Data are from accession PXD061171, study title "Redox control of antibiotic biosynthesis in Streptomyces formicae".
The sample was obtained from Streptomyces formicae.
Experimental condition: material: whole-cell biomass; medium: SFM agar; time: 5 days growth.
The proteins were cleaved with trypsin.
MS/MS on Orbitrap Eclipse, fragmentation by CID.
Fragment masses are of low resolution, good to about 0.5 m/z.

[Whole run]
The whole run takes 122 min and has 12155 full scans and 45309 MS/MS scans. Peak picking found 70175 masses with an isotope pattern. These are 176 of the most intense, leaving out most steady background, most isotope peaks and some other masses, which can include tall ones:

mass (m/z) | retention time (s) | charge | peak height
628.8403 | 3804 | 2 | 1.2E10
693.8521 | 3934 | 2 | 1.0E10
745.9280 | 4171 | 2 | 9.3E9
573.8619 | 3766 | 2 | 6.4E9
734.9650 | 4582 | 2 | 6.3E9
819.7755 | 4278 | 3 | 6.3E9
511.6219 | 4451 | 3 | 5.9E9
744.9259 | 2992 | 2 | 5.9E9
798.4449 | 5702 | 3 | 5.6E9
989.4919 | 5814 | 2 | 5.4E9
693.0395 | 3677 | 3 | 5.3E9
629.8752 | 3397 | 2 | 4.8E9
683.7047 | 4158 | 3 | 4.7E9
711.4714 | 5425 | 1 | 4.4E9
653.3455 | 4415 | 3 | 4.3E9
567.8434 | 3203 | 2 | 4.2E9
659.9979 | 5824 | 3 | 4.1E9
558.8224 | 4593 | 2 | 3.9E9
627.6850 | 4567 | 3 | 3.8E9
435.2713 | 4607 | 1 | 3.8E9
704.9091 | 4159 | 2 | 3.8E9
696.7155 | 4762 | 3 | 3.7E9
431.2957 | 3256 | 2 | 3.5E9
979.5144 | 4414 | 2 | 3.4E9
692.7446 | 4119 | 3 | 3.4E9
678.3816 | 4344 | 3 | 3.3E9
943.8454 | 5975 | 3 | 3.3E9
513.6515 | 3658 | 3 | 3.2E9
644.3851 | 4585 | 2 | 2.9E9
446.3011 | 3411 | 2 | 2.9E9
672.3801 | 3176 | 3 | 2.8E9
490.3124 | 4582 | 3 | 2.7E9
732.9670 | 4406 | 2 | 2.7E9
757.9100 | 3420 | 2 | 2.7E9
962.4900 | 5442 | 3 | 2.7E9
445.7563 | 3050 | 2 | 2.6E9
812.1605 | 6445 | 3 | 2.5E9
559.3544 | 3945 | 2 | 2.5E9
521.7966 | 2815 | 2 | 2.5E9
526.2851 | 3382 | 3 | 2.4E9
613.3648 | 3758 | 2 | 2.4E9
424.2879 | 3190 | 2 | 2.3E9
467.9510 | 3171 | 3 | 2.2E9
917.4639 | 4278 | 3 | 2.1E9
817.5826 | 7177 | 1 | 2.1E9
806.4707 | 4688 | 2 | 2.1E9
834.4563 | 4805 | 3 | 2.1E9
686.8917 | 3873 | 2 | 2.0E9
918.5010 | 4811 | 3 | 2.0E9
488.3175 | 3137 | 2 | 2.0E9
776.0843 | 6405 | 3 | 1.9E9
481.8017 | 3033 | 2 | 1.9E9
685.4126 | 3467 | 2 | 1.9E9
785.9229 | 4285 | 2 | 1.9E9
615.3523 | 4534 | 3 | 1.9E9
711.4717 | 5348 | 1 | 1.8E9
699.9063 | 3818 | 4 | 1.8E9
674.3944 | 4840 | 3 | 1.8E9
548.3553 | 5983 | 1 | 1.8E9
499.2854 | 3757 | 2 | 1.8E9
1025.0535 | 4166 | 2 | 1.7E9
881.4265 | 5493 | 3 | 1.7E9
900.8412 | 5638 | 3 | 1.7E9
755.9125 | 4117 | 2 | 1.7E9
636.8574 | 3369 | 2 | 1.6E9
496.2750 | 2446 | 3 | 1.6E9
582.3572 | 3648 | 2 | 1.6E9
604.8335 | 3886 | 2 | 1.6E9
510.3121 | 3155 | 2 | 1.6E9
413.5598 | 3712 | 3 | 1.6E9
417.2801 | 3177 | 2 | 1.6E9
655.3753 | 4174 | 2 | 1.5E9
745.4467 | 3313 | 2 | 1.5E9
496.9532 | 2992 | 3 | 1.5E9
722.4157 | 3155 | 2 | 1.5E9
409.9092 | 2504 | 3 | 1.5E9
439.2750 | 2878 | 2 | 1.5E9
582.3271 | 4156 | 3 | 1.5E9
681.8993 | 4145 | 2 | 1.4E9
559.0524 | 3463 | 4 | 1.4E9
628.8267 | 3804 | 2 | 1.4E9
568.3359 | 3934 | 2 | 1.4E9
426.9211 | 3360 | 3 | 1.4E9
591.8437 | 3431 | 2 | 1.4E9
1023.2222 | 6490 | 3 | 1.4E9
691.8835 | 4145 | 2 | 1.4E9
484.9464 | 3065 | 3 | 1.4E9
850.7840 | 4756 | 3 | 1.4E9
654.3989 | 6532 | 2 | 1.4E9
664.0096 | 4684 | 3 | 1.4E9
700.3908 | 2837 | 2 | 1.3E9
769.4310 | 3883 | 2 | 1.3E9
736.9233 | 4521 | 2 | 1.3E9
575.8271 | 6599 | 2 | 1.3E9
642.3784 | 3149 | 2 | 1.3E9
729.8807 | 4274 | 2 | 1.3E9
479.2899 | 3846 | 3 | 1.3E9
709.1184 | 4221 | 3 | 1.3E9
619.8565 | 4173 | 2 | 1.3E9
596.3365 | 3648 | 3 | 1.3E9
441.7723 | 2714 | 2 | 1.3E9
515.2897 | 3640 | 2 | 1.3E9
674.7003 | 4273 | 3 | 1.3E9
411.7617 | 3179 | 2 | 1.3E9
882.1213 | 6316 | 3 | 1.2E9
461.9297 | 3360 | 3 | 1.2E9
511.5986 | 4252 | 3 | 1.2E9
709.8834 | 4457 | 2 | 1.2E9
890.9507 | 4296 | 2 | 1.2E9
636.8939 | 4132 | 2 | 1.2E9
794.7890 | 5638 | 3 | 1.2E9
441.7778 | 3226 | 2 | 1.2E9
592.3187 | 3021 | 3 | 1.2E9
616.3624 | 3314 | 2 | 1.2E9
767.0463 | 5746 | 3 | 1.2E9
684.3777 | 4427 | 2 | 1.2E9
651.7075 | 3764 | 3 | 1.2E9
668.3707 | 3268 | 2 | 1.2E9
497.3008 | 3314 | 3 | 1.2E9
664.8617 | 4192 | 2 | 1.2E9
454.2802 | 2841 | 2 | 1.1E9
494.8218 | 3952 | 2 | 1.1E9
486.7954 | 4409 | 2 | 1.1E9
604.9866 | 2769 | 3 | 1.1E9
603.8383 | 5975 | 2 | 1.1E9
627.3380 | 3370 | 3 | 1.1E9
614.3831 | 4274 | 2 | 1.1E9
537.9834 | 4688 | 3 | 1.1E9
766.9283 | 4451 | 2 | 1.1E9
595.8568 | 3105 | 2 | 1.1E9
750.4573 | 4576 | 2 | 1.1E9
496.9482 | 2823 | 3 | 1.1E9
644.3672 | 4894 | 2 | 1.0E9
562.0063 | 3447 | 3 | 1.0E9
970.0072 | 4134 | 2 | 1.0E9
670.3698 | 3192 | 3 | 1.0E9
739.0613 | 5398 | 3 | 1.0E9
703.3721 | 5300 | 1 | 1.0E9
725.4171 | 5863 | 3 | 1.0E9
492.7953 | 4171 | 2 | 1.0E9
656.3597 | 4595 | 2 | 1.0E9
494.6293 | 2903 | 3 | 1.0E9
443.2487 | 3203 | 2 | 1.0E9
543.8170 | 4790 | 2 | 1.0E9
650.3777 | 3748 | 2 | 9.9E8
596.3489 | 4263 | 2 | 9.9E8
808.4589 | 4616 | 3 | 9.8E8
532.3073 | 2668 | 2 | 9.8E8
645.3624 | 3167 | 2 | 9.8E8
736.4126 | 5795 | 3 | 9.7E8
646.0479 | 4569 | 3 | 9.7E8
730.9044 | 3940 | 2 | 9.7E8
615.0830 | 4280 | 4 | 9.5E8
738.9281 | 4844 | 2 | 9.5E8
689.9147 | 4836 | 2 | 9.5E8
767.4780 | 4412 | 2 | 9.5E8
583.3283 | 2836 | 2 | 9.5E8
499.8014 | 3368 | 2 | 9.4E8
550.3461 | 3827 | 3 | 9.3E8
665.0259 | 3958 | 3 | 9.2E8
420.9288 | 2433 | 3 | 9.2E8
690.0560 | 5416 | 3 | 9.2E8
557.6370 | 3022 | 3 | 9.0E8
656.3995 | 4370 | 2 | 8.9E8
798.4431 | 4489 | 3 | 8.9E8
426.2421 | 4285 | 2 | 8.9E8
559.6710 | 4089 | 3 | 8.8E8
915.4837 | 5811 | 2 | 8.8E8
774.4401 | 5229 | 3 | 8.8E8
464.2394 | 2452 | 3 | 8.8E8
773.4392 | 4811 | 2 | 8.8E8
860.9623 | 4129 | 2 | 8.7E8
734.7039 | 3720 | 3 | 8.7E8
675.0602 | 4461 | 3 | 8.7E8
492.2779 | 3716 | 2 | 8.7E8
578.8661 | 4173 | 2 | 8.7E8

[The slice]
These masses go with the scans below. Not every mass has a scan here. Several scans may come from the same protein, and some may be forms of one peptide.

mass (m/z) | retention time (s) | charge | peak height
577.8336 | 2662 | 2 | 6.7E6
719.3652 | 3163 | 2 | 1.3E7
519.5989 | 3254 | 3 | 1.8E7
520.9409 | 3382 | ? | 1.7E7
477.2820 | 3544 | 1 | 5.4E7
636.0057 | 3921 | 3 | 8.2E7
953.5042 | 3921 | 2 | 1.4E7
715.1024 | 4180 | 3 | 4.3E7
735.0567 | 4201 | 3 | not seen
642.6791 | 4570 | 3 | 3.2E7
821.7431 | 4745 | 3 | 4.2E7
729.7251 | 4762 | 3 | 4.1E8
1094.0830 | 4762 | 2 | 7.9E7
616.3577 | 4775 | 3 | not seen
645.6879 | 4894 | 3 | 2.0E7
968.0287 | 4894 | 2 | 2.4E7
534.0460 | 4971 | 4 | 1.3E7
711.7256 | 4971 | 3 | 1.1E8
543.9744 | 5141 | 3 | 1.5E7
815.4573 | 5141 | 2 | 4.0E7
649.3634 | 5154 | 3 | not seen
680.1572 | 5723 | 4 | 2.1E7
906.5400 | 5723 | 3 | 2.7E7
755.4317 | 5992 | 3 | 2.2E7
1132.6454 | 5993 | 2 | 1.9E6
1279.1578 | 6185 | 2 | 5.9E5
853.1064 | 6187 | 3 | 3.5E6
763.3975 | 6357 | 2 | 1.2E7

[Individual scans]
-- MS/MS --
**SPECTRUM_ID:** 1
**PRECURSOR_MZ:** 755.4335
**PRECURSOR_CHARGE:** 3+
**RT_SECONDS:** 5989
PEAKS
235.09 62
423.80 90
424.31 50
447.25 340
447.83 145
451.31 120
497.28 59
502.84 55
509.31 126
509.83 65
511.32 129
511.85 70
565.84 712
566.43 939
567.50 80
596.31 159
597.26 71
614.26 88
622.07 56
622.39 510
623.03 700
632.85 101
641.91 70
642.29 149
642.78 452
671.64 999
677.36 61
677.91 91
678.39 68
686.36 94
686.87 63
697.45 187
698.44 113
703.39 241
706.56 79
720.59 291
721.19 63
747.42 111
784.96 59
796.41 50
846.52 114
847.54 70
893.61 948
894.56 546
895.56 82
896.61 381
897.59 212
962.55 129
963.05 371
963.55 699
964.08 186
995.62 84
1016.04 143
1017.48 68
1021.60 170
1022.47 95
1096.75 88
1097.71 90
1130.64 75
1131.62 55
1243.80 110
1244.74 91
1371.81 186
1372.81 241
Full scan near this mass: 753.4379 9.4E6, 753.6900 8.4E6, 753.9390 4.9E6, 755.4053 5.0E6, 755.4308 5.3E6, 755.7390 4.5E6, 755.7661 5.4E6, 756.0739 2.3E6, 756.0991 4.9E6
Matches:
#1 [+304.2071]-DIDVVGNLLQPVMDK[+304.2071]: 99%
Fragment assignments: b5²⁺ at 423.80; y5²⁺ at 447.25; y1 at 451.31; b7²⁺ at 509.31; y6²⁺ at 511.32; b8²⁺ at 565.84; y2 at 566.43; y2 13C at 567.50; b9²⁺ at 622.39; b10-H2O²⁺ at 677.36; b10²⁺ at 686.36; y3 at 697.45; b4 at 747.42; y4 at 796.41; b5 at 846.52; b5 13C at 847.54; y5 at 893.61; y5 13C at 894.56; b7 at 1017.48; y6 at 1021.60; y6 13C at 1022.47; b8 at 1130.64; b8 13C at 1131.62; b9 at 1243.80; b9 13C at 1244.74; b10 at 1371.81

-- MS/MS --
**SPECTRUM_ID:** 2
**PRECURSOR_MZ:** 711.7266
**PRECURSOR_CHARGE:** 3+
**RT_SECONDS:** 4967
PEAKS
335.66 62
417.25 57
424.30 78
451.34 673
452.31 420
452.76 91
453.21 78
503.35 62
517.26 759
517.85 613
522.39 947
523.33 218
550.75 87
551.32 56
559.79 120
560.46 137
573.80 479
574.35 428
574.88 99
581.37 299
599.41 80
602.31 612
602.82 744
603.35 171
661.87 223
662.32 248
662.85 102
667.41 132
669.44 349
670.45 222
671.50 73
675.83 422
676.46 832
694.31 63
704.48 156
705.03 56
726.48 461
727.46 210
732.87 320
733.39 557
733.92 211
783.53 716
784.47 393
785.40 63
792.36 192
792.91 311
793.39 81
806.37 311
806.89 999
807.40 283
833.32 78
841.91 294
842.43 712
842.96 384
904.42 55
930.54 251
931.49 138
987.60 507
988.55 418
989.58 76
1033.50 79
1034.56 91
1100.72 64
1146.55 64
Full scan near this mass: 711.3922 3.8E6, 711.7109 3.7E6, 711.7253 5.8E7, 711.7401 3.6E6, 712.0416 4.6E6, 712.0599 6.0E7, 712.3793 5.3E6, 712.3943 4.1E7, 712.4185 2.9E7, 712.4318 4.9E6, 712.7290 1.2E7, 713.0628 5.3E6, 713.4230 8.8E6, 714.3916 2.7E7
Matches:
#1 [+304.2071]-IDHYAEIGFGGFAK[+304.2071]: 99%
Fragment assignments: b4²⁺ at 417.25; y1 at 451.34; b5²⁺ at 452.76; b6²⁺ at 517.26; y2 at 522.39; y2 13C at 523.33; y8²⁺ at 550.75; b7²⁺ at 573.80; b8²⁺ at 602.82; y3 at 669.44; b9²⁺ at 675.83; b10²⁺ at 704.48; y4 at 726.48; y4 13C at 727.46; b11²⁺ or y11²⁺ at 732.87; y5 at 783.53; y5 13C at 784.47; b12²⁺ at 806.89; b13²⁺ at 841.91; b5 at 904.42; y6 at 930.54; y6 13C at 931.49; y7 at 987.60; b6 at 1033.50; y8 at 1100.72; b7 at 1146.55

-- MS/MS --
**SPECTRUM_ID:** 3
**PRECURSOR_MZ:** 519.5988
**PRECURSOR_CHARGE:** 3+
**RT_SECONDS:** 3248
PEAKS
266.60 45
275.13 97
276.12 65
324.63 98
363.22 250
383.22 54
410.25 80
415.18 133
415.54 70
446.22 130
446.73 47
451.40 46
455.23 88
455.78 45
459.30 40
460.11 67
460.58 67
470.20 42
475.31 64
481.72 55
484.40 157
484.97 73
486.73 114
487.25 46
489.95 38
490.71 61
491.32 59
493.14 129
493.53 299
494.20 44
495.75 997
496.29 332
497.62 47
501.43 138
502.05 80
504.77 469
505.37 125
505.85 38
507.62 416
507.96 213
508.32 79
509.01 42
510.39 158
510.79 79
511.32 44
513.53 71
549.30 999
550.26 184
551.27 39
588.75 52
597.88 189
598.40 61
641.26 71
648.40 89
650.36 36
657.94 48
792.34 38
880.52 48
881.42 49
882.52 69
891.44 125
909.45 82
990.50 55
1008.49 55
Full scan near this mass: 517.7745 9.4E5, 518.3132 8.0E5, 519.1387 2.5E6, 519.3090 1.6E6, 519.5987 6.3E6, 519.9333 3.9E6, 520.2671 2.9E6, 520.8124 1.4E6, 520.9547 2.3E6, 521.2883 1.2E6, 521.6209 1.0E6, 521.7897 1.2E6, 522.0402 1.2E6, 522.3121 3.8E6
Matches:
#1 NHVVTVDGSVWSTR: 99%
Fragment assignments: y4²⁺ at 275.13; y5²⁺ at 324.63; y3 at 363.22; b7²⁺ at 383.22; b9²⁺ at 455.23; b10-H2O²⁺ at 495.75; b10²⁺ at 504.77; y4 at 549.30; y4 13C at 550.26; b11²⁺ at 597.88; y5 at 648.40; b6 at 650.36; y7 at 792.34; b9-H2O at 891.44; b9 at 909.45; b10 at 1008.49

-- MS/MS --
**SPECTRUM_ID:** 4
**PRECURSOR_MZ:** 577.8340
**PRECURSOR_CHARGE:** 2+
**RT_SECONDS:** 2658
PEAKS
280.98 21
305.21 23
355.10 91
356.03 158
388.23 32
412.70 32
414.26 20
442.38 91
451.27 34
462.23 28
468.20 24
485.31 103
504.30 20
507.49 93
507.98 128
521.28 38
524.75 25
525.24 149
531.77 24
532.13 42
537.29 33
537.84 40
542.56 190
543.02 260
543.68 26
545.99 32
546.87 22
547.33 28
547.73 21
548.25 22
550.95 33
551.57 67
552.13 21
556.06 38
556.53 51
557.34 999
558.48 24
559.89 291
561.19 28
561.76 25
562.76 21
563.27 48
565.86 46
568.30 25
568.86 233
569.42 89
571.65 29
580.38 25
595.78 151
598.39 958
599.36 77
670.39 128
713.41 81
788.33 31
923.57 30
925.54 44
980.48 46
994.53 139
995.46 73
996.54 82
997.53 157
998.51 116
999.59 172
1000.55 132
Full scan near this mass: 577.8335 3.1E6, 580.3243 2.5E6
Matches:
#1 [+304.2071]-HDLPGVGR: 99%
Fragment assignments: y4 at 388.23; a1 at 414.26; b1 at 442.38; y5 at 485.31; b2 at 557.34; b2 13C at 558.48; precursor-H2O²⁺ at 568.86; y6-H2O at 580.38; y6 at 598.39; y6 13C at 599.36; b3 at 670.39; y7 at 713.41; b6 at 923.57; b7 at 980.48

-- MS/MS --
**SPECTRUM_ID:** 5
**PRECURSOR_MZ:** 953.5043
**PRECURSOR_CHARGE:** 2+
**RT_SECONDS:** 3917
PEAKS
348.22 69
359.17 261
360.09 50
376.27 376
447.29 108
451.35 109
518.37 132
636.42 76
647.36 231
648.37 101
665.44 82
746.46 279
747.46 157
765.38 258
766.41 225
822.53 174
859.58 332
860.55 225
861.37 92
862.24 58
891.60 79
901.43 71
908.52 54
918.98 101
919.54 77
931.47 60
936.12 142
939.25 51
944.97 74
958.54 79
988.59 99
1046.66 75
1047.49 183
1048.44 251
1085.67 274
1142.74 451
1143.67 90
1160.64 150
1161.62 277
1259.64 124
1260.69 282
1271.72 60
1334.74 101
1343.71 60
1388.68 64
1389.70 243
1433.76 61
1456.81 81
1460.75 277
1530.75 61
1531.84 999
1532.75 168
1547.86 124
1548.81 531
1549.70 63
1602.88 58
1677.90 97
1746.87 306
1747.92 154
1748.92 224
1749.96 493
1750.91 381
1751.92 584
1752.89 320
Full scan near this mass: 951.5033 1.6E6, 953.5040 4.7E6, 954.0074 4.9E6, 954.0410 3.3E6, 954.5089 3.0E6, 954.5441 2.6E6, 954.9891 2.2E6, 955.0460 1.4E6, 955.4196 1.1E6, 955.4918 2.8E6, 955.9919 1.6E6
Matches:
#1 [+304.2071]-AAAEVIVSC[+57.0215]GAVDSPR: 99%
Fragment assignments: a1 at 348.22; y3 at 359.17; y3 13C at 360.09; b1 at 376.27; b2 at 447.29; b3 at 518.37; b4 at 647.36; b4 13C at 648.37; b5 at 746.46; b5 13C at 747.46; b6 at 859.58; b6 13C at 860.55; y8 at 861.37; y8 13C at 862.24; y9-NH3 at 931.47; b7 at 958.54; y10 at 1047.49; y11 at 1160.64; y12 at 1259.64; y13 at 1388.68; y15 at 1530.75; b13 at 1547.86

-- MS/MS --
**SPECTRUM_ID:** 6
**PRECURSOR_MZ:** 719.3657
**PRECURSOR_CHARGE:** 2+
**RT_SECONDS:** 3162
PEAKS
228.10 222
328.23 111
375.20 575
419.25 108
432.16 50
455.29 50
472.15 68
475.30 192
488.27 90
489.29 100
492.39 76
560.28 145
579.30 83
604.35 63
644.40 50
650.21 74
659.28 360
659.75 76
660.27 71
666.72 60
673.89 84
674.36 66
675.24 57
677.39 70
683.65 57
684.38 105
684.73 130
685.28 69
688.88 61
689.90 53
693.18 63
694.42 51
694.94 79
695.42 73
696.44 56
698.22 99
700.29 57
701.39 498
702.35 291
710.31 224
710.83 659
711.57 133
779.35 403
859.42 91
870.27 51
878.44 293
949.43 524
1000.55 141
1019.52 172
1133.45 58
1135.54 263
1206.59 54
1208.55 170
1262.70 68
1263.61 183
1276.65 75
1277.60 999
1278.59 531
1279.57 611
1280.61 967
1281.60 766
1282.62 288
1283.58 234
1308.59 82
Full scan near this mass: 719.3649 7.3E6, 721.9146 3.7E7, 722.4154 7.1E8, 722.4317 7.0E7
Matches:
#1 [+304.2071]-NC[+57.0215]AEVAWQR: 99%
Fragment assignments: b1 at 419.25; y3-NH3 at 472.15; y3 at 489.29; y4 at 560.28; b2 at 579.30; b3 at 650.21; y5 at 659.28; precursor-H2O²⁺ at 710.83; b4 at 779.35; y7 at 859.42; b5 at 878.44; b6 at 949.43; y8 at 1019.52; b7 at 1135.54; b8 at 1263.61

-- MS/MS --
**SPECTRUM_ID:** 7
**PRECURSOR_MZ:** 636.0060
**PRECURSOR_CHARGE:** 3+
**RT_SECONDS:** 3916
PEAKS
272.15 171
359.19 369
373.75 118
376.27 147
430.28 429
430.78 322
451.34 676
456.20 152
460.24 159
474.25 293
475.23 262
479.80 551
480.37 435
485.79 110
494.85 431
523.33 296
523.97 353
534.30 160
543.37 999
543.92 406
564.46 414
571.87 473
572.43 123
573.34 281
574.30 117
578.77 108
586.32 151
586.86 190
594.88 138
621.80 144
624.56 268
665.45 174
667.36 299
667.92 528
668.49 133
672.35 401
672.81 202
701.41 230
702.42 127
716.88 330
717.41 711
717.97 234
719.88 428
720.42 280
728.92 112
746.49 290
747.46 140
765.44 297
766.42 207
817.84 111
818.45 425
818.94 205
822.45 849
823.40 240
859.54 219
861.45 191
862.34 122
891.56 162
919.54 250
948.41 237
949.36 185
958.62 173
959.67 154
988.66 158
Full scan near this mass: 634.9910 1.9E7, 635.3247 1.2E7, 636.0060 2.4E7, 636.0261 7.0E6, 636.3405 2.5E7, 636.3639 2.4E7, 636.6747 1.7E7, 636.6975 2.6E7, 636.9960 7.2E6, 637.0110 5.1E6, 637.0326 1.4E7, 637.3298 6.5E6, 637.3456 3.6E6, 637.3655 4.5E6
Same neutral mass as scan 5, in a different charge state and at about the same time. Shared peaks include scan 5's b1, b5, b6, b7, y3 and y8.
Matches:
#1 [+304.2071]-AAAEVIVSC[+57.0215]GAVDSPR: 99%
Fragment assignments: y2 at 272.15; y3 at 359.19; b1 at 376.27; y4-H2O at 456.20; y4 at 474.25; b8²⁺ at 523.33; y5 at 573.34; y5 13C at 574.30; b11²⁺ at 667.36; y7 at 701.41; y7 13C at 702.42; b12²⁺ at 716.88; b5 at 746.49; b5 13C at 747.46; b6 at 859.54; y8 at 861.45; y8 13C at 862.34; y9 at 948.41; b7 at 958.62

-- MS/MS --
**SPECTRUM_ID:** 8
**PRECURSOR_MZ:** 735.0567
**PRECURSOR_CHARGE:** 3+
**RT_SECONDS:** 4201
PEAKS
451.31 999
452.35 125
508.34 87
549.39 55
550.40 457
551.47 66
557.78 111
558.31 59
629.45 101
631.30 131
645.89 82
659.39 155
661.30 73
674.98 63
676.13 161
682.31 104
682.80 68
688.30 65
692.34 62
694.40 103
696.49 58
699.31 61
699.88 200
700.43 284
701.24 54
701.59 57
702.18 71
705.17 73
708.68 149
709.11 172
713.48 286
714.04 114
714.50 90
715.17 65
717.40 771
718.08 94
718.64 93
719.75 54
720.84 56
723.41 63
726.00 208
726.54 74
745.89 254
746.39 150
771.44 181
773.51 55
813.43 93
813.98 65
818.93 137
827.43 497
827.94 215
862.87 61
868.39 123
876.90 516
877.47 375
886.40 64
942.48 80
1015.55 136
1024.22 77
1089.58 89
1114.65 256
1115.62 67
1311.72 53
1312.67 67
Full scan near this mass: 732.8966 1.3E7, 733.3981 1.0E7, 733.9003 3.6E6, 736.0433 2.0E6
Matches:
#1 [+304.2071]-GGPLAADEVM[+15.9949]NDYVK[+304.2071]: 99%
Fragment assignments: y1 at 451.31; y1 13C at 452.35; b8²⁺ at 508.34; y2 at 550.40; y2 13C at 551.47; b9²⁺ at 557.78; b4 at 629.45; b10²⁺ at 631.30; y8²⁺ at 659.39; b11²⁺ at 688.30; y3-NH3 at 696.49; b5 at 700.43; b5 13C at 701.24; y3 at 713.48; b12²⁺ at 745.89; b6 at 771.44; b13²⁺ at 827.43; b14²⁺ at 876.90; b7 at 886.40; y5 at 942.48; b8 at 1015.55; y6 at 1089.58; b9 at 1114.65; b9 13C at 1115.62

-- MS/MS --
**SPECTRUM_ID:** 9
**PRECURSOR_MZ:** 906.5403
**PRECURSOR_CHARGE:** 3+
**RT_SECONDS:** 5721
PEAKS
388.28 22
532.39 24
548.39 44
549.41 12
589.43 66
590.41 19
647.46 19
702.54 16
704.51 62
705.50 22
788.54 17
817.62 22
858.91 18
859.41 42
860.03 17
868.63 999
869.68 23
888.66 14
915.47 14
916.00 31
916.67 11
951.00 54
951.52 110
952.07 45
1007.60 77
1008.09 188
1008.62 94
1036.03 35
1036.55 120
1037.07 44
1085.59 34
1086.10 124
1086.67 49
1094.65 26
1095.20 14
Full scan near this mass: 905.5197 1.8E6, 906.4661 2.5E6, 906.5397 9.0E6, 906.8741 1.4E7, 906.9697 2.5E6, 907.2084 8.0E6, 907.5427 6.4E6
Matches:
#1 [+304.2071]-RVVTLTQEDLDAALALGVK[+304.2071]P: 90%
Fragment assignments: a2 at 532.39; y2 at 548.39; y2 13C at 549.41; y4 at 704.51; y4 13C at 705.50; y5 at 817.62; b19³⁺ at 868.63; b15²⁺ at 951.52; b16²⁺ at 1007.60; b17²⁺ at 1036.55; b18²⁺ at 1086.10

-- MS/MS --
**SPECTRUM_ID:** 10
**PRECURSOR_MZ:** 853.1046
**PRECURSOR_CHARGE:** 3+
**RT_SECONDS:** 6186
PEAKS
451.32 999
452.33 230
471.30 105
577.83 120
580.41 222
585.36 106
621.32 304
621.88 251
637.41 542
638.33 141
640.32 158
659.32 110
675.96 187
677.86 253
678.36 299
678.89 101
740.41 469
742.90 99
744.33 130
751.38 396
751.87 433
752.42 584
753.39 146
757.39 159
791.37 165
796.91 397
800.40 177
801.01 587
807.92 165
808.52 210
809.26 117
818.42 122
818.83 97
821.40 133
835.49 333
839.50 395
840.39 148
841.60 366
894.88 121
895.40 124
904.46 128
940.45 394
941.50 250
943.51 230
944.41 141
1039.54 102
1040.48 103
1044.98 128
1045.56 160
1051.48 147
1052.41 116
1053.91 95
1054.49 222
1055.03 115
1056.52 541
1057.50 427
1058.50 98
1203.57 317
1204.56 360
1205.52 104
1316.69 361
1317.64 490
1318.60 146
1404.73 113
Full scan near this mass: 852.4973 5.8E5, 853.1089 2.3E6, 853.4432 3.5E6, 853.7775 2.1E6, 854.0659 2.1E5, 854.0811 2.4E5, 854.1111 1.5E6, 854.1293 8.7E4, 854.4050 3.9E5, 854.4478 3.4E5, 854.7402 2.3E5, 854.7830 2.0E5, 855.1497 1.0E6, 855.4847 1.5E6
Matches:
#1 INEIDGDWLFLSTLTSDGEK[+304.2071]: 99%
Fragment assignments: y1 at 451.32; y1 13C at 452.33; y8²⁺ at 577.83; y2 at 580.41; b5 at 585.36; y9²⁺ at 621.32; y3 at 637.41; y3 13C at 638.33; b11²⁺ at 659.32; y10²⁺ at 678.36; y11²⁺ at 751.87; y4 at 752.42; y4 13C at 753.39; b7 at 757.39; b14-H2O²⁺ at 800.40; y12²⁺ at 807.92; y5-H2O at 821.40; y5 at 839.50; y5 13C at 840.39; y6 at 940.45; y6 13C at 941.50; b8 at 943.51; b8 13C at 944.41; b19-H2O²⁺ or y16²⁺ at 1044.98; b19²⁺ at 1054.49; b9 at 1056.52; b9 13C at 1057.50; b10 at 1203.57; b11 at 1316.69

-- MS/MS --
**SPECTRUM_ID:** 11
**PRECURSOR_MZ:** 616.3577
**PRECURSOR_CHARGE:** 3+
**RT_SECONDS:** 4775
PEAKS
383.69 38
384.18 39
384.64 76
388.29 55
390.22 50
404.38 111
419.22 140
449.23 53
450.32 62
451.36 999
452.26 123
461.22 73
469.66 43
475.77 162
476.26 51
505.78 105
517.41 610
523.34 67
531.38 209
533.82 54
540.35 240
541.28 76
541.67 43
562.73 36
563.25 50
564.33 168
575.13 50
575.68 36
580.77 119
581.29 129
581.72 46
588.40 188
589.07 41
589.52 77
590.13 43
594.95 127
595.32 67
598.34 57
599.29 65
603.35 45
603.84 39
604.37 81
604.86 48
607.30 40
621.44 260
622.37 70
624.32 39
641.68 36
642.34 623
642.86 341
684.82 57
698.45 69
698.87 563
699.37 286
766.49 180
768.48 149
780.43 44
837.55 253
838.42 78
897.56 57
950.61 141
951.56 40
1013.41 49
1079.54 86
Matches:
#1 [+304.2071]-FASGVALEM[+15.9949]GLK[+304.2071]: 99%
Fragment assignments: b6²⁺ at 419.22; y1 at 451.36; b7²⁺ at 475.77; y6²⁺ at 505.78; b2 at 523.34; b8-H2O²⁺ at 531.38; b8²⁺ at 540.35; y2 at 564.33; y3-NH3 at 604.37; y3 at 621.44; y3 13C at 622.37; b10²⁺ at 642.34; y11²⁺ at 698.45; b11²⁺ at 699.37; b5 at 766.49; y4 at 768.48; b6 at 837.55; b6 13C at 838.42; y5 at 897.56; b7 at 950.61; b7 13C at 951.56; b8 at 1079.54

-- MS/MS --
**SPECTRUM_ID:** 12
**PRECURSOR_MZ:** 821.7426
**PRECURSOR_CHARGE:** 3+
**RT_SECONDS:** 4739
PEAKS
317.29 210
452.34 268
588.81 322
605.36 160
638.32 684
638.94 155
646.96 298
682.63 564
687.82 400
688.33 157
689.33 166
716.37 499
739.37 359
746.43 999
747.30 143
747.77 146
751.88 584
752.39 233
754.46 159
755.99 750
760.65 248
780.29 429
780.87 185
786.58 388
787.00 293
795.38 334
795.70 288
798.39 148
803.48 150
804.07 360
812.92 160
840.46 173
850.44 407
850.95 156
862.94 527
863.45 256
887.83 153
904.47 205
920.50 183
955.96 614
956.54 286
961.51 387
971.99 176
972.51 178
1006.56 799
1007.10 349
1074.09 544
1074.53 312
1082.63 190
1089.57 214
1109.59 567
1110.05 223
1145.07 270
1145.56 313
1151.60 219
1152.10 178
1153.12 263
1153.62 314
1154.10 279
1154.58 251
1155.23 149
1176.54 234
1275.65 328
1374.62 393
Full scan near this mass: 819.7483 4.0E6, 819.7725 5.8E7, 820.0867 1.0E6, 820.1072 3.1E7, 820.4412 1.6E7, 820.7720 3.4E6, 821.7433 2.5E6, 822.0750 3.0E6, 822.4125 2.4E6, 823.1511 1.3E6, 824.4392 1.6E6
Matches:
#1 [+304.2071]-SDEYDYVVVGAGSAGC[+57.0215]VLAAR: 90%
Fragment assignments: y3 at 317.29; y6 at 689.33; b10²⁺ at 716.37; y7 at 746.43; y7 13C at 747.30; b11²⁺ at 751.88; b12²⁺ at 780.29; b14-H2O²⁺ at 850.44; b15²⁺ at 887.83; y9 at 904.47; y10 at 961.51; b18²⁺ at 1074.09; y12 at 1089.57; b19²⁺ at 1109.59; b20²⁺ at 1145.07; b7 at 1176.54; b8 at 1275.65; b9 at 1374.62

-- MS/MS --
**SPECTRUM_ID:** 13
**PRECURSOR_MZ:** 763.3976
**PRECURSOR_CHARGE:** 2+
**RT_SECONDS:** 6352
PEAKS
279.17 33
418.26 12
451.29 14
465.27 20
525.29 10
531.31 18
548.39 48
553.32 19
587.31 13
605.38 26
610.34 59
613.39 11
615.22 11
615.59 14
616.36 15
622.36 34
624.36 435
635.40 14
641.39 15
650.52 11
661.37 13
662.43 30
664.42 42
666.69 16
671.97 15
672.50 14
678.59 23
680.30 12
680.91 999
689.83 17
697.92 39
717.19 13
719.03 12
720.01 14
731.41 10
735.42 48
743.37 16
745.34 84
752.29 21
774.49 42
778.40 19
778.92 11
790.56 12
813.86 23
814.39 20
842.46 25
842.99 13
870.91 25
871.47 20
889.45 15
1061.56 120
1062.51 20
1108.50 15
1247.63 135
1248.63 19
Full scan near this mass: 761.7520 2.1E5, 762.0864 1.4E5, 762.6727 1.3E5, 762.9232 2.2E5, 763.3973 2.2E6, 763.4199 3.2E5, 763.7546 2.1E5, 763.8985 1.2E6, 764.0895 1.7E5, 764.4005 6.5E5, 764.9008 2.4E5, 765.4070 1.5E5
Matches:
#1 [+304.2071]-INEIDGDWLF: 90%
Fragment assignments: y2 at 279.17; y6 at 752.29; b4 at 774.49; b5-H2O at 871.47; b7 at 1061.56; b7 13C at 1062.51; b8 at 1247.63; b8 13C at 1248.63

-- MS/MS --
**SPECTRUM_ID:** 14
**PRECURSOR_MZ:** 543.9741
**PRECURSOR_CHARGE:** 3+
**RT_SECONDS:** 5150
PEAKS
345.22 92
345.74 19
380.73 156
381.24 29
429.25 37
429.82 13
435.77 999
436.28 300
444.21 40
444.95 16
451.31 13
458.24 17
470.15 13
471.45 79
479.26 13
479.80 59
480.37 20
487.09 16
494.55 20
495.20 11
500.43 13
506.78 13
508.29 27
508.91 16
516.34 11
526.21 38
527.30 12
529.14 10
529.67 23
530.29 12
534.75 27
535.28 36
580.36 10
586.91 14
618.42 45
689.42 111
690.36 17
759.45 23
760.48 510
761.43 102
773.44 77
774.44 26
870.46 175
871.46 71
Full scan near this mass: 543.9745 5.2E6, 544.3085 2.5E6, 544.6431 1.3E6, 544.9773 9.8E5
Matches:
#1 [+304.2071]-EIAAAPPFAPWR: 99%
Fragment assignments: b4²⁺ at 345.22; b5²⁺ at 380.73; b6²⁺ at 429.25; y7²⁺ at 435.77; y8²⁺ at 471.45; b3 at 618.42; b4 at 689.42; b4 13C at 690.36; b5 at 760.48; b5 13C at 761.43; y6 at 773.44; y6 13C at 774.44; y7 at 870.46; y7 13C at 871.46

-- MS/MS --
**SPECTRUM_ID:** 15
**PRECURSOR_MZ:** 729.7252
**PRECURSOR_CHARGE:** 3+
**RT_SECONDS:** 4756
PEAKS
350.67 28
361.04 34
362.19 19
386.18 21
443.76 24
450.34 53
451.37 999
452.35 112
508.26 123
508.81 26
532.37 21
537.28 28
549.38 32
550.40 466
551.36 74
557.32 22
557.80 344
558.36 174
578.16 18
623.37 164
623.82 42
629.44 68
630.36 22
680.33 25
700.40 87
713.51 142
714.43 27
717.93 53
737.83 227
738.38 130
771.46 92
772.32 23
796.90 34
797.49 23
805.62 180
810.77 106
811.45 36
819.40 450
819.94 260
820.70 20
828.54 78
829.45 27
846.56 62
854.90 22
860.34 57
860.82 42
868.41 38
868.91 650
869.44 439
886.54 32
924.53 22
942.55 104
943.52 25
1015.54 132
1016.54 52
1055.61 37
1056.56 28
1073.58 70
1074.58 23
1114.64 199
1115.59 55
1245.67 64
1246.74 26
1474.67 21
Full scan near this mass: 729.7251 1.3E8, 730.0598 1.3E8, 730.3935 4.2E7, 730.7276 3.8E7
Against scan 8, this peptide measures about 15.99 Da lighter. Recurring here: scan 8's b8, b8²⁺, b9, b9²⁺, y1, y2, y3 and y5. Shifted by that mass, divided by the ion's charge: scan 8's b10²⁺ to 623.37, b11²⁺ to 680.33, b12²⁺ to 737.83, b13²⁺ to 819.40, b14²⁺ to 868.91.
Matches:
#1 [+304.2071]-GGPLAADEVMNDYVK[+304.2071]: 99%
Fragment assignments: b7²⁺ at 443.76; y1 at 451.37; y1 13C at 452.35; b8²⁺ at 508.26; y2-H2O at 532.37; y6²⁺ at 537.28; y2 at 550.40; y2 13C at 551.36; b9²⁺ at 557.80; b10²⁺ at 623.37; b4 at 629.44; b4 13C at 630.36; b11²⁺ at 680.33; y3 at 713.51; y3 13C at 714.43; b12²⁺ at 737.83; b6 at 771.46; b6 13C at 772.32; y4-NH3 at 811.45; b13²⁺ at 819.40; y4 at 828.54; y4 13C at 829.45; b14²⁺ at 868.91; b7 at 886.54; y5-H2O at 924.53; y5 at 942.55; y5 13C at 943.52; b8 at 1015.54; b8 13C at 1016.54; y6-H2O at 1055.61; y6 at 1073.58; y6 13C at 1074.58; b9 at 1114.64; b9 13C at 1115.59; b10 at 1245.67; b10 13C at 1246.74; b12 at 1474.67

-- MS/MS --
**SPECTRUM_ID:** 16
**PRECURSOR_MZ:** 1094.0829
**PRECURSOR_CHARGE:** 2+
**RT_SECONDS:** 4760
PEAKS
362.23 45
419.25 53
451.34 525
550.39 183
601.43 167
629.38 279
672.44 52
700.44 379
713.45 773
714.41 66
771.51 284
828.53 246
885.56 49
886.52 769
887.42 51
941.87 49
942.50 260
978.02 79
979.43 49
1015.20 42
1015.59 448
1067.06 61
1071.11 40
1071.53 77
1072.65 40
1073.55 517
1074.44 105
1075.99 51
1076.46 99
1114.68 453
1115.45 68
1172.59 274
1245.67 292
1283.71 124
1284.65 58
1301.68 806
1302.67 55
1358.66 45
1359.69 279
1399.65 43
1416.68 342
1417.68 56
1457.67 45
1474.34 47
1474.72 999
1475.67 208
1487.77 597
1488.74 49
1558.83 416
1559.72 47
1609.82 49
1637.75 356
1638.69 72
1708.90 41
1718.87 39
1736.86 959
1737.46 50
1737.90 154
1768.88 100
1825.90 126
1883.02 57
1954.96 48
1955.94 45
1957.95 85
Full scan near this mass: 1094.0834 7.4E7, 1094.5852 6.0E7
Same neutral mass as scan 15, at another charge and at about the same time. Recurring here: that scan's b10, b12, y1, y2, y3, y4, y5 and y6.
Matches:
#1 [+304.2071]-GGPLAADEVMNDYVK[+304.2071]: 99%
Fragment assignments: b1 at 362.23; b2 at 419.25; y1 at 451.34; y2 at 550.39; a4 at 601.43; b4 at 629.38; a5 at 672.44; b5 at 700.44; y3 at 713.45; y3 13C at 714.41; b6 at 771.51; y4 at 828.53; b7 at 886.52; b7 13C at 887.42; y5 at 942.50; b8 at 1015.59; y6 at 1073.55; y6 13C at 1074.44; b9 at 1114.68; y7 at 1172.59; b10 at 1245.67; y8-H2O at 1283.71; y8 at 1301.68; y8 13C at 1302.67; b11 at 1359.69; y9-NH3 at 1399.65; y9 at 1416.68; y9 13C at 1417.68; b12-NH3 at 1457.67; b12 at 1474.72; b12 13C at 1475.67; y10 at 1487.77; y10 13C at 1488.74; y11 at 1558.83; y11 13C at 1559.72; a13 at 1609.82; b13 at 1637.75; b13 13C at 1638.69; a14 at 1708.90; b14-H2O at 1718.87; b14 at 1736.86; y13 at 1768.88; y14 at 1825.90

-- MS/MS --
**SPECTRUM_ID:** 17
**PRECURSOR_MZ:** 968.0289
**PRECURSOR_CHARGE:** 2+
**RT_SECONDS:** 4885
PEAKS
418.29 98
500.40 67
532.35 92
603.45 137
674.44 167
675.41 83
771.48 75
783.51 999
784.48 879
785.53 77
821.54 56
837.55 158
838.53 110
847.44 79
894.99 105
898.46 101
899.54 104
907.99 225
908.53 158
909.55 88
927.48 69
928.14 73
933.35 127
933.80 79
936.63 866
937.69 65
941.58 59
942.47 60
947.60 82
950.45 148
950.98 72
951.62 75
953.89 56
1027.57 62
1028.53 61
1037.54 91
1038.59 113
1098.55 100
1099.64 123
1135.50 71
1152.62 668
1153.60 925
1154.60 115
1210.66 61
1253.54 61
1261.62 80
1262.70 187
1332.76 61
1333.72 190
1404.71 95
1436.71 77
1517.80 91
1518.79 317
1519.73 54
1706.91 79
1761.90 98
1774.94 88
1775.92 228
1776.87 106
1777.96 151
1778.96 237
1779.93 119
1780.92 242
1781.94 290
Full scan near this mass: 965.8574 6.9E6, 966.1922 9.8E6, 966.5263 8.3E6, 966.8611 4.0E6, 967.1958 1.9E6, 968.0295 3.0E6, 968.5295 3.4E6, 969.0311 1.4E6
Matches:
#1 [+304.2071]-LNAAYAEDGPELLVR: 99%
Fragment assignments: b1 at 418.29; y4 at 500.40; b2 at 532.35; b3 at 603.45; b4 at 674.44; b4 13C at 675.41; y7 at 783.51; b5 at 837.55; b5 13C at 838.53; y8 at 898.46; b6 at 908.53; b6 13C at 909.55; y9 at 1027.57; b7 at 1037.54; y10 at 1098.55; b8-NH3 at 1135.50; b8 at 1152.62; y11 at 1261.62; y12 at 1332.76; y14 at 1517.80

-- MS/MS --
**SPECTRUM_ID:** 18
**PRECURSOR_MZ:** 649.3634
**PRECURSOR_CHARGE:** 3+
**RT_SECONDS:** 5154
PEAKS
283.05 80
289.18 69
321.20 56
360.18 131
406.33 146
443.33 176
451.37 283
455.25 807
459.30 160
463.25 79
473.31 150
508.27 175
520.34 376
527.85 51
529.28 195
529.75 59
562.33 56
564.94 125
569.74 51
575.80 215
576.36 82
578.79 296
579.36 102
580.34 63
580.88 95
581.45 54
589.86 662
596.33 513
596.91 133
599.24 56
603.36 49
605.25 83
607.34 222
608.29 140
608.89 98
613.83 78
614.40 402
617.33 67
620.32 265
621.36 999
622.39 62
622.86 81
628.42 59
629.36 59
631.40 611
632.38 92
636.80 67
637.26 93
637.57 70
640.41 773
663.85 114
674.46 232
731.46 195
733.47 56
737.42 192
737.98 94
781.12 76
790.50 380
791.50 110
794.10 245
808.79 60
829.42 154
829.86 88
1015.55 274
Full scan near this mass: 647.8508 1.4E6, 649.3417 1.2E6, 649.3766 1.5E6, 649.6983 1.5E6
Matches:
#1 [+304.2071]-AQGLGPGDGVGLFLANR: 90%
Fragment assignments: y2 at 289.18; y3 at 360.18; y4-H2O at 455.25; y4 at 473.31; b9-H2O²⁺ at 520.34; b9²⁺ at 529.28; b10²⁺ at 578.79; y5-NH3 at 603.36; b11²⁺ at 607.34; y5 at 620.32; y13²⁺ at 636.80; b12²⁺ at 663.85; b4 at 674.46; b5 at 731.46; y6 at 733.47; b13²⁺ at 737.42; y7 at 790.50; y7 13C at 791.50; b14²⁺ at 794.10; b15²⁺ at 829.42

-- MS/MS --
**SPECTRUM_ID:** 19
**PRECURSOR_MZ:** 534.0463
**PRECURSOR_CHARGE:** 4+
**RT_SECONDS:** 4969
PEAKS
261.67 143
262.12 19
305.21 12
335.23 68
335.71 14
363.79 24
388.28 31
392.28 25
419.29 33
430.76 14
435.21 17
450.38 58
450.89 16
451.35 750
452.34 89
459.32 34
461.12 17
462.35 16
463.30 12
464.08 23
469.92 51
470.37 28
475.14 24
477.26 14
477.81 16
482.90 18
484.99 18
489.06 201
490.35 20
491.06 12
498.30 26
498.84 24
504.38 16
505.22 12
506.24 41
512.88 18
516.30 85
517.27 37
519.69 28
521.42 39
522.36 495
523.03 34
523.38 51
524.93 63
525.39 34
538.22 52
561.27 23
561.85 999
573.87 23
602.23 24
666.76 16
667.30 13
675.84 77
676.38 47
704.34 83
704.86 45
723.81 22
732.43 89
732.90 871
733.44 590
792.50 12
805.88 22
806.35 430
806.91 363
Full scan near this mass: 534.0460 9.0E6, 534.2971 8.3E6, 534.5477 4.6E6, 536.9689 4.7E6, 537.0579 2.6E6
Same neutral mass as scan 2, in a different charge state and at about the same time. The peaks in common include scan 2's b7²⁺, b9²⁺, b10²⁺, y1 and y2.
Matches:
#1 [+304.2071]-IDHYAEIGFGGFAK[+304.2071]: 99%
Fragment assignments: y2²⁺ at 261.67; y1 at 451.35; y1 13C at 452.34; b2-NH3 at 516.30; y2 at 522.36; b7²⁺ at 573.87; b9²⁺ at 675.84; b10²⁺ at 704.34; y11²⁺ at 732.43; b12²⁺ at 806.35

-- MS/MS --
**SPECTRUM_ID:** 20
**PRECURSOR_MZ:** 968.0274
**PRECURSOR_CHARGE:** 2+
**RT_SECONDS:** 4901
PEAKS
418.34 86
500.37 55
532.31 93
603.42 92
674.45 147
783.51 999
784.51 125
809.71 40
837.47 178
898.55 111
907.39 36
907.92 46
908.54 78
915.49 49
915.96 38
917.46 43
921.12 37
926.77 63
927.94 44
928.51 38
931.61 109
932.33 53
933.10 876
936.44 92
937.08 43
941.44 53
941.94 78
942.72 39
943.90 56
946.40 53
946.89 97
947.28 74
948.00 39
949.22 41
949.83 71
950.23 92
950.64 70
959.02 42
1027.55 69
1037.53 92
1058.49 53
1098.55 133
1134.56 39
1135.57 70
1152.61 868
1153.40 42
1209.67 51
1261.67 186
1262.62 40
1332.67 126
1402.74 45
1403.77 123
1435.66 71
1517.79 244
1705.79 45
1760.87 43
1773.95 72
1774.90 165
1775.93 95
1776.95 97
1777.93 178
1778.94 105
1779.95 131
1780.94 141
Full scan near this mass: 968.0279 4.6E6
The same precursor as scan 17 and at about the same time. Shared peaks include scan 17's y4, y7, y8, y9, y10, y11, y12 and y14.
Matches:
#1 [+304.2071]-LNAAYAEDGPELLVR: 99%
Fragment assignments: b1 at 418.34; y4 at 500.37; b2 at 532.31; b3 at 603.42; b4 at 674.45; y7 at 783.51; y7 13C at 784.51; b5 at 837.47; y8 at 898.55; b6 at 908.54; precursor-H2O²⁺ at 959.02; y9 at 1027.55; b7 at 1037.53; y10 at 1098.55; b8-H2O at 1134.56; b8-NH3 at 1135.57; b8 at 1152.61; b9 at 1209.67; y11 at 1261.67; y11 13C at 1262.62; y12 at 1332.67; y13 at 1403.77; b11 at 1435.66; y14 at 1517.79; b14 at 1760.87

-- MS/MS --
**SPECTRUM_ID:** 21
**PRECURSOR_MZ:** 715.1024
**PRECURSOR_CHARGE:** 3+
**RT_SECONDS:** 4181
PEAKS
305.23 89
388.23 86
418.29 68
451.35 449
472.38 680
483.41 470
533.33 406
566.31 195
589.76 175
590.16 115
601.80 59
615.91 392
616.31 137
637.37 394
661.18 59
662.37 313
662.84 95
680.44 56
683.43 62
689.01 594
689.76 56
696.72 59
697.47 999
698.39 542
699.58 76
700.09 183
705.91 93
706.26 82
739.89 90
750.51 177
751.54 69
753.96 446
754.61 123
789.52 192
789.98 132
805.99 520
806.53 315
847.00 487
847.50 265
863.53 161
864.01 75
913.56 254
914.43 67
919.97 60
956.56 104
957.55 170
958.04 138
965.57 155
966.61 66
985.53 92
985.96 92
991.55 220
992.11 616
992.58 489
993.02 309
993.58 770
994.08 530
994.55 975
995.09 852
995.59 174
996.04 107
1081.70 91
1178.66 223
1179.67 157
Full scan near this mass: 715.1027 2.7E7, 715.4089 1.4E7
Matches:
#1 [+304.2071]-LDK[+304.2071]PPAYLADK[+304.2071]: 99%
Fragment assignments: b1 at 418.29; y1 at 451.35; b3²⁺ at 483.41; b2 at 533.33; y2 at 566.31; y8²⁺ at 589.76; b6²⁺ at 615.91; y3 at 637.37; b7²⁺ at 697.47; y4 at 750.51; y4 13C at 751.54; b8²⁺ at 753.96; b9²⁺ at 789.52; y9²⁺ at 805.99; b10²⁺ at 847.00; y10²⁺ at 863.53; y5 at 913.56; y5 13C at 914.43; b3 at 965.57; y7 at 1081.70; y8 at 1178.66; y8 13C at 1179.67

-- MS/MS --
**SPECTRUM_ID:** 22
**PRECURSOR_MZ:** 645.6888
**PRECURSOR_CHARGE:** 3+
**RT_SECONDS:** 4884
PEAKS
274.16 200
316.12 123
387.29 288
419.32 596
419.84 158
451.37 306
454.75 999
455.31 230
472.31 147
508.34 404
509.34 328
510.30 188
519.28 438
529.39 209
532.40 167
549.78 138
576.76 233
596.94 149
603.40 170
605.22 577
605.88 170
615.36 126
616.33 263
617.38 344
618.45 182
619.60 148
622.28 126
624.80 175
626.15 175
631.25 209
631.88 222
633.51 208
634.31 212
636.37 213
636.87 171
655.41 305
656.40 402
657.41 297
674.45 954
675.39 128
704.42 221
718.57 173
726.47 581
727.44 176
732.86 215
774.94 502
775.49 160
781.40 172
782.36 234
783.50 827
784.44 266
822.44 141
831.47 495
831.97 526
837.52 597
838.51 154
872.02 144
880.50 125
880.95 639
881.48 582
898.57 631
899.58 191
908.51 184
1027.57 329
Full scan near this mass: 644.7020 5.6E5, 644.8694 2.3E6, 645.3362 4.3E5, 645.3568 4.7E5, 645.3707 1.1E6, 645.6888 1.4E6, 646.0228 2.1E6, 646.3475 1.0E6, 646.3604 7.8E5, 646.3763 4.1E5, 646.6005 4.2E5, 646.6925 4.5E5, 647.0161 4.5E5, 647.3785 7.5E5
The same neutral mass as scan 17, in a different charge state and at about the same time. Shared peaks include scan 17's b2, b3, b4, b5, b6, y7, y8 and y9.
Matches:
#1 [+304.2071]-LNAAYAEDGPELLVR: 99%
Fragment assignments: y2 at 274.16; y3 at 387.29; b7²⁺ at 519.28; b2 at 532.40; y10²⁺ at 549.78; b8²⁺ at 576.76; b3 at 603.40; b9²⁺ at 605.22; b4-H2O at 656.40; b4 at 674.45; b4 13C at 675.39; b11²⁺ at 718.57; y6 at 726.47; y6 13C at 727.44; b12²⁺ at 774.94; y7 at 783.50; y7 13C at 784.44; b13-H2O²⁺ at 822.44; b13²⁺ at 831.47; b5 at 837.52; b5 13C at 838.51; b14-H2O²⁺ at 872.02; a6 or y8-H2O at 880.50; b14²⁺ at 880.95; y8 at 898.57; y8 13C at 899.58; b6 at 908.51; y9 at 1027.57

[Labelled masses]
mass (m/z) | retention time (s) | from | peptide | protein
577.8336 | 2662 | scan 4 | [+304.2071]-HDLPGVGR | Choline dehydrogenase (A0A291QMQ5)
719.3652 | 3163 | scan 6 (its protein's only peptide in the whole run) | [+304.2071]-NC[+57.0215]AEVAWQR | Ricin B lectin domain-containing protein (A0A291QJV3) (rests on one peptide)
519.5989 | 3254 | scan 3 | NHVVTVDGSVWSTR | Iron(III) dicitrate transport system, periplasmic iron-binding protein FecB (A0A291Q9R6)
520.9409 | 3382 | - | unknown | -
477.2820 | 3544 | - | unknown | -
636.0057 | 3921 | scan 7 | [+304.2071]-AAAEVIVSC[+57.0215]GAVDSPR | Choline dehydrogenase (A0A291QMQ5)
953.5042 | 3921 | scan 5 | [+304.2071]-AAAEVIVSC[+57.0215]GAVDSPR | Choline dehydrogenase (A0A291QMQ5)
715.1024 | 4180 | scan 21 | [+304.2071]-LDK[+304.2071]PPAYLADK[+304.2071] | Iron(III) dicitrate transport system, periplasmic iron-binding protein FecB (A0A291Q9R6)
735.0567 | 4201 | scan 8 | [+304.2071]-GGPLAADEVM[+15.9949]NDYVK[+304.2071] | Iron(III) dicitrate transport system, periplasmic iron-binding protein FecB (A0A291Q9R6)
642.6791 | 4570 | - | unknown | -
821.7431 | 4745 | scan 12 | [+304.2071]-SDEYDYVVVGAGSAGC[+57.0215]VLAAR | Choline dehydrogenase (A0A291QMQ5)
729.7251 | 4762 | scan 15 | [+304.2071]-GGPLAADEVMNDYVK[+304.2071] | Iron(III) dicitrate transport system, periplasmic iron-binding protein FecB (A0A291Q9R6)
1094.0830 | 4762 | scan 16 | [+304.2071]-GGPLAADEVMNDYVK[+304.2071] | Iron(III) dicitrate transport system, periplasmic iron-binding protein FecB (A0A291Q9R6)
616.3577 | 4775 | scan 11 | [+304.2071]-FASGVALEM[+15.9949]GLK[+304.2071] | Iron(III) dicitrate transport system, periplasmic iron-binding protein FecB (A0A291Q9R6)
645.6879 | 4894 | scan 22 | [+304.2071]-LNAAYAEDGPELLVR | Cell envelope-associated transcriptional attenuator LytR-CpsA-Psr (A0A291Q945)
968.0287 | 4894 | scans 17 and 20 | [+304.2071]-LNAAYAEDGPELLVR | Cell envelope-associated transcriptional attenuator LytR-CpsA-Psr (A0A291Q945)
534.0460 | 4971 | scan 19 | [+304.2071]-IDHYAEIGFGGFAK[+304.2071] | Cell envelope-associated transcriptional attenuator LytR-CpsA-Psr (A0A291Q945)
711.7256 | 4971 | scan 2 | [+304.2071]-IDHYAEIGFGGFAK[+304.2071] | Cell envelope-associated transcriptional attenuator LytR-CpsA-Psr (A0A291Q945)
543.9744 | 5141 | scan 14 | [+304.2071]-EIAAAPPFAPWR | Choline dehydrogenase (A0A291QMQ5)
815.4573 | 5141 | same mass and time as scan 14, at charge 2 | [+304.2071]-EIAAAPPFAPWR | Choline dehydrogenase (A0A291QMQ5)
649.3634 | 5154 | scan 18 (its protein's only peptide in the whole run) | [+304.2071]-AQGLGPGDGVGLFLANR | Long-chain-fatty-acid--CoA ligase (A0A291QIV8) (rests on one peptide)
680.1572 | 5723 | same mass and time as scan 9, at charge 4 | [+304.2071]-RVVTLTQEDLDAALALGVK[+304.2071]P | Iron(III) dicitrate transport system, periplasmic iron-binding protein FecB (A0A291Q9R6)
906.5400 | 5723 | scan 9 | [+304.2071]-RVVTLTQEDLDAALALGVK[+304.2071]P | Iron(III) dicitrate transport system, periplasmic iron-binding protein FecB (A0A291Q9R6)
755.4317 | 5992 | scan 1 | [+304.2071]-DIDVVGNLLQPVMDK[+304.2071] | Iron(III) dicitrate transport system, periplasmic iron-binding protein FecB (A0A291Q9R6)
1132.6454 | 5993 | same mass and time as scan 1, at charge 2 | [+304.2071]-DIDVVGNLLQPVMDK[+304.2071] | Iron(III) dicitrate transport system, periplasmic iron-binding protein FecB (A0A291Q9R6)
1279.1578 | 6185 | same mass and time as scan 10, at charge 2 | INEIDGDWLFLSTLTSDGEK[+304.2071] | Iron(III) dicitrate transport system, periplasmic iron-binding protein FecB (A0A291Q9R6)
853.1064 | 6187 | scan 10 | INEIDGDWLFLSTLTSDGEK[+304.2071] | Iron(III) dicitrate transport system, periplasmic iron-binding protein FecB (A0A291Q9R6)
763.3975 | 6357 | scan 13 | [+304.2071]-INEIDGDWLF | Iron(III) dicitrate transport system, periplasmic iron-binding protein FecB (A0A291Q9R6)

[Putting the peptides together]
- Scans 1, 3, 8, 9, 10, 11, 13, 15, 16 and 21: 8 peptides of Iron(III) dicitrate transport system, periplasmic iron-binding protein FecB (KY5_3421, A0A291Q9R6). These scans cover residues 72-91, 100-110, 113-127, 228-239, 260-279 and 299-327 of its 331 residues.
- Scans 2, 17, 19, 20 and 22: 2 peptides of Cell envelope-associated transcriptional attenuator LytR-CpsA-Psr (KY5_3213, A0A291Q945). These scans cover residues 259-273 and 283-296 of its 453 residues.
- Scans 4, 5, 7, 12 and 14: 4 peptides of Choline dehydrogenase (KY5_7983c, A0A291QMQ5). These scans cover residues 2-22, 247-262, 284-291 and 405-416 of its 508 residues.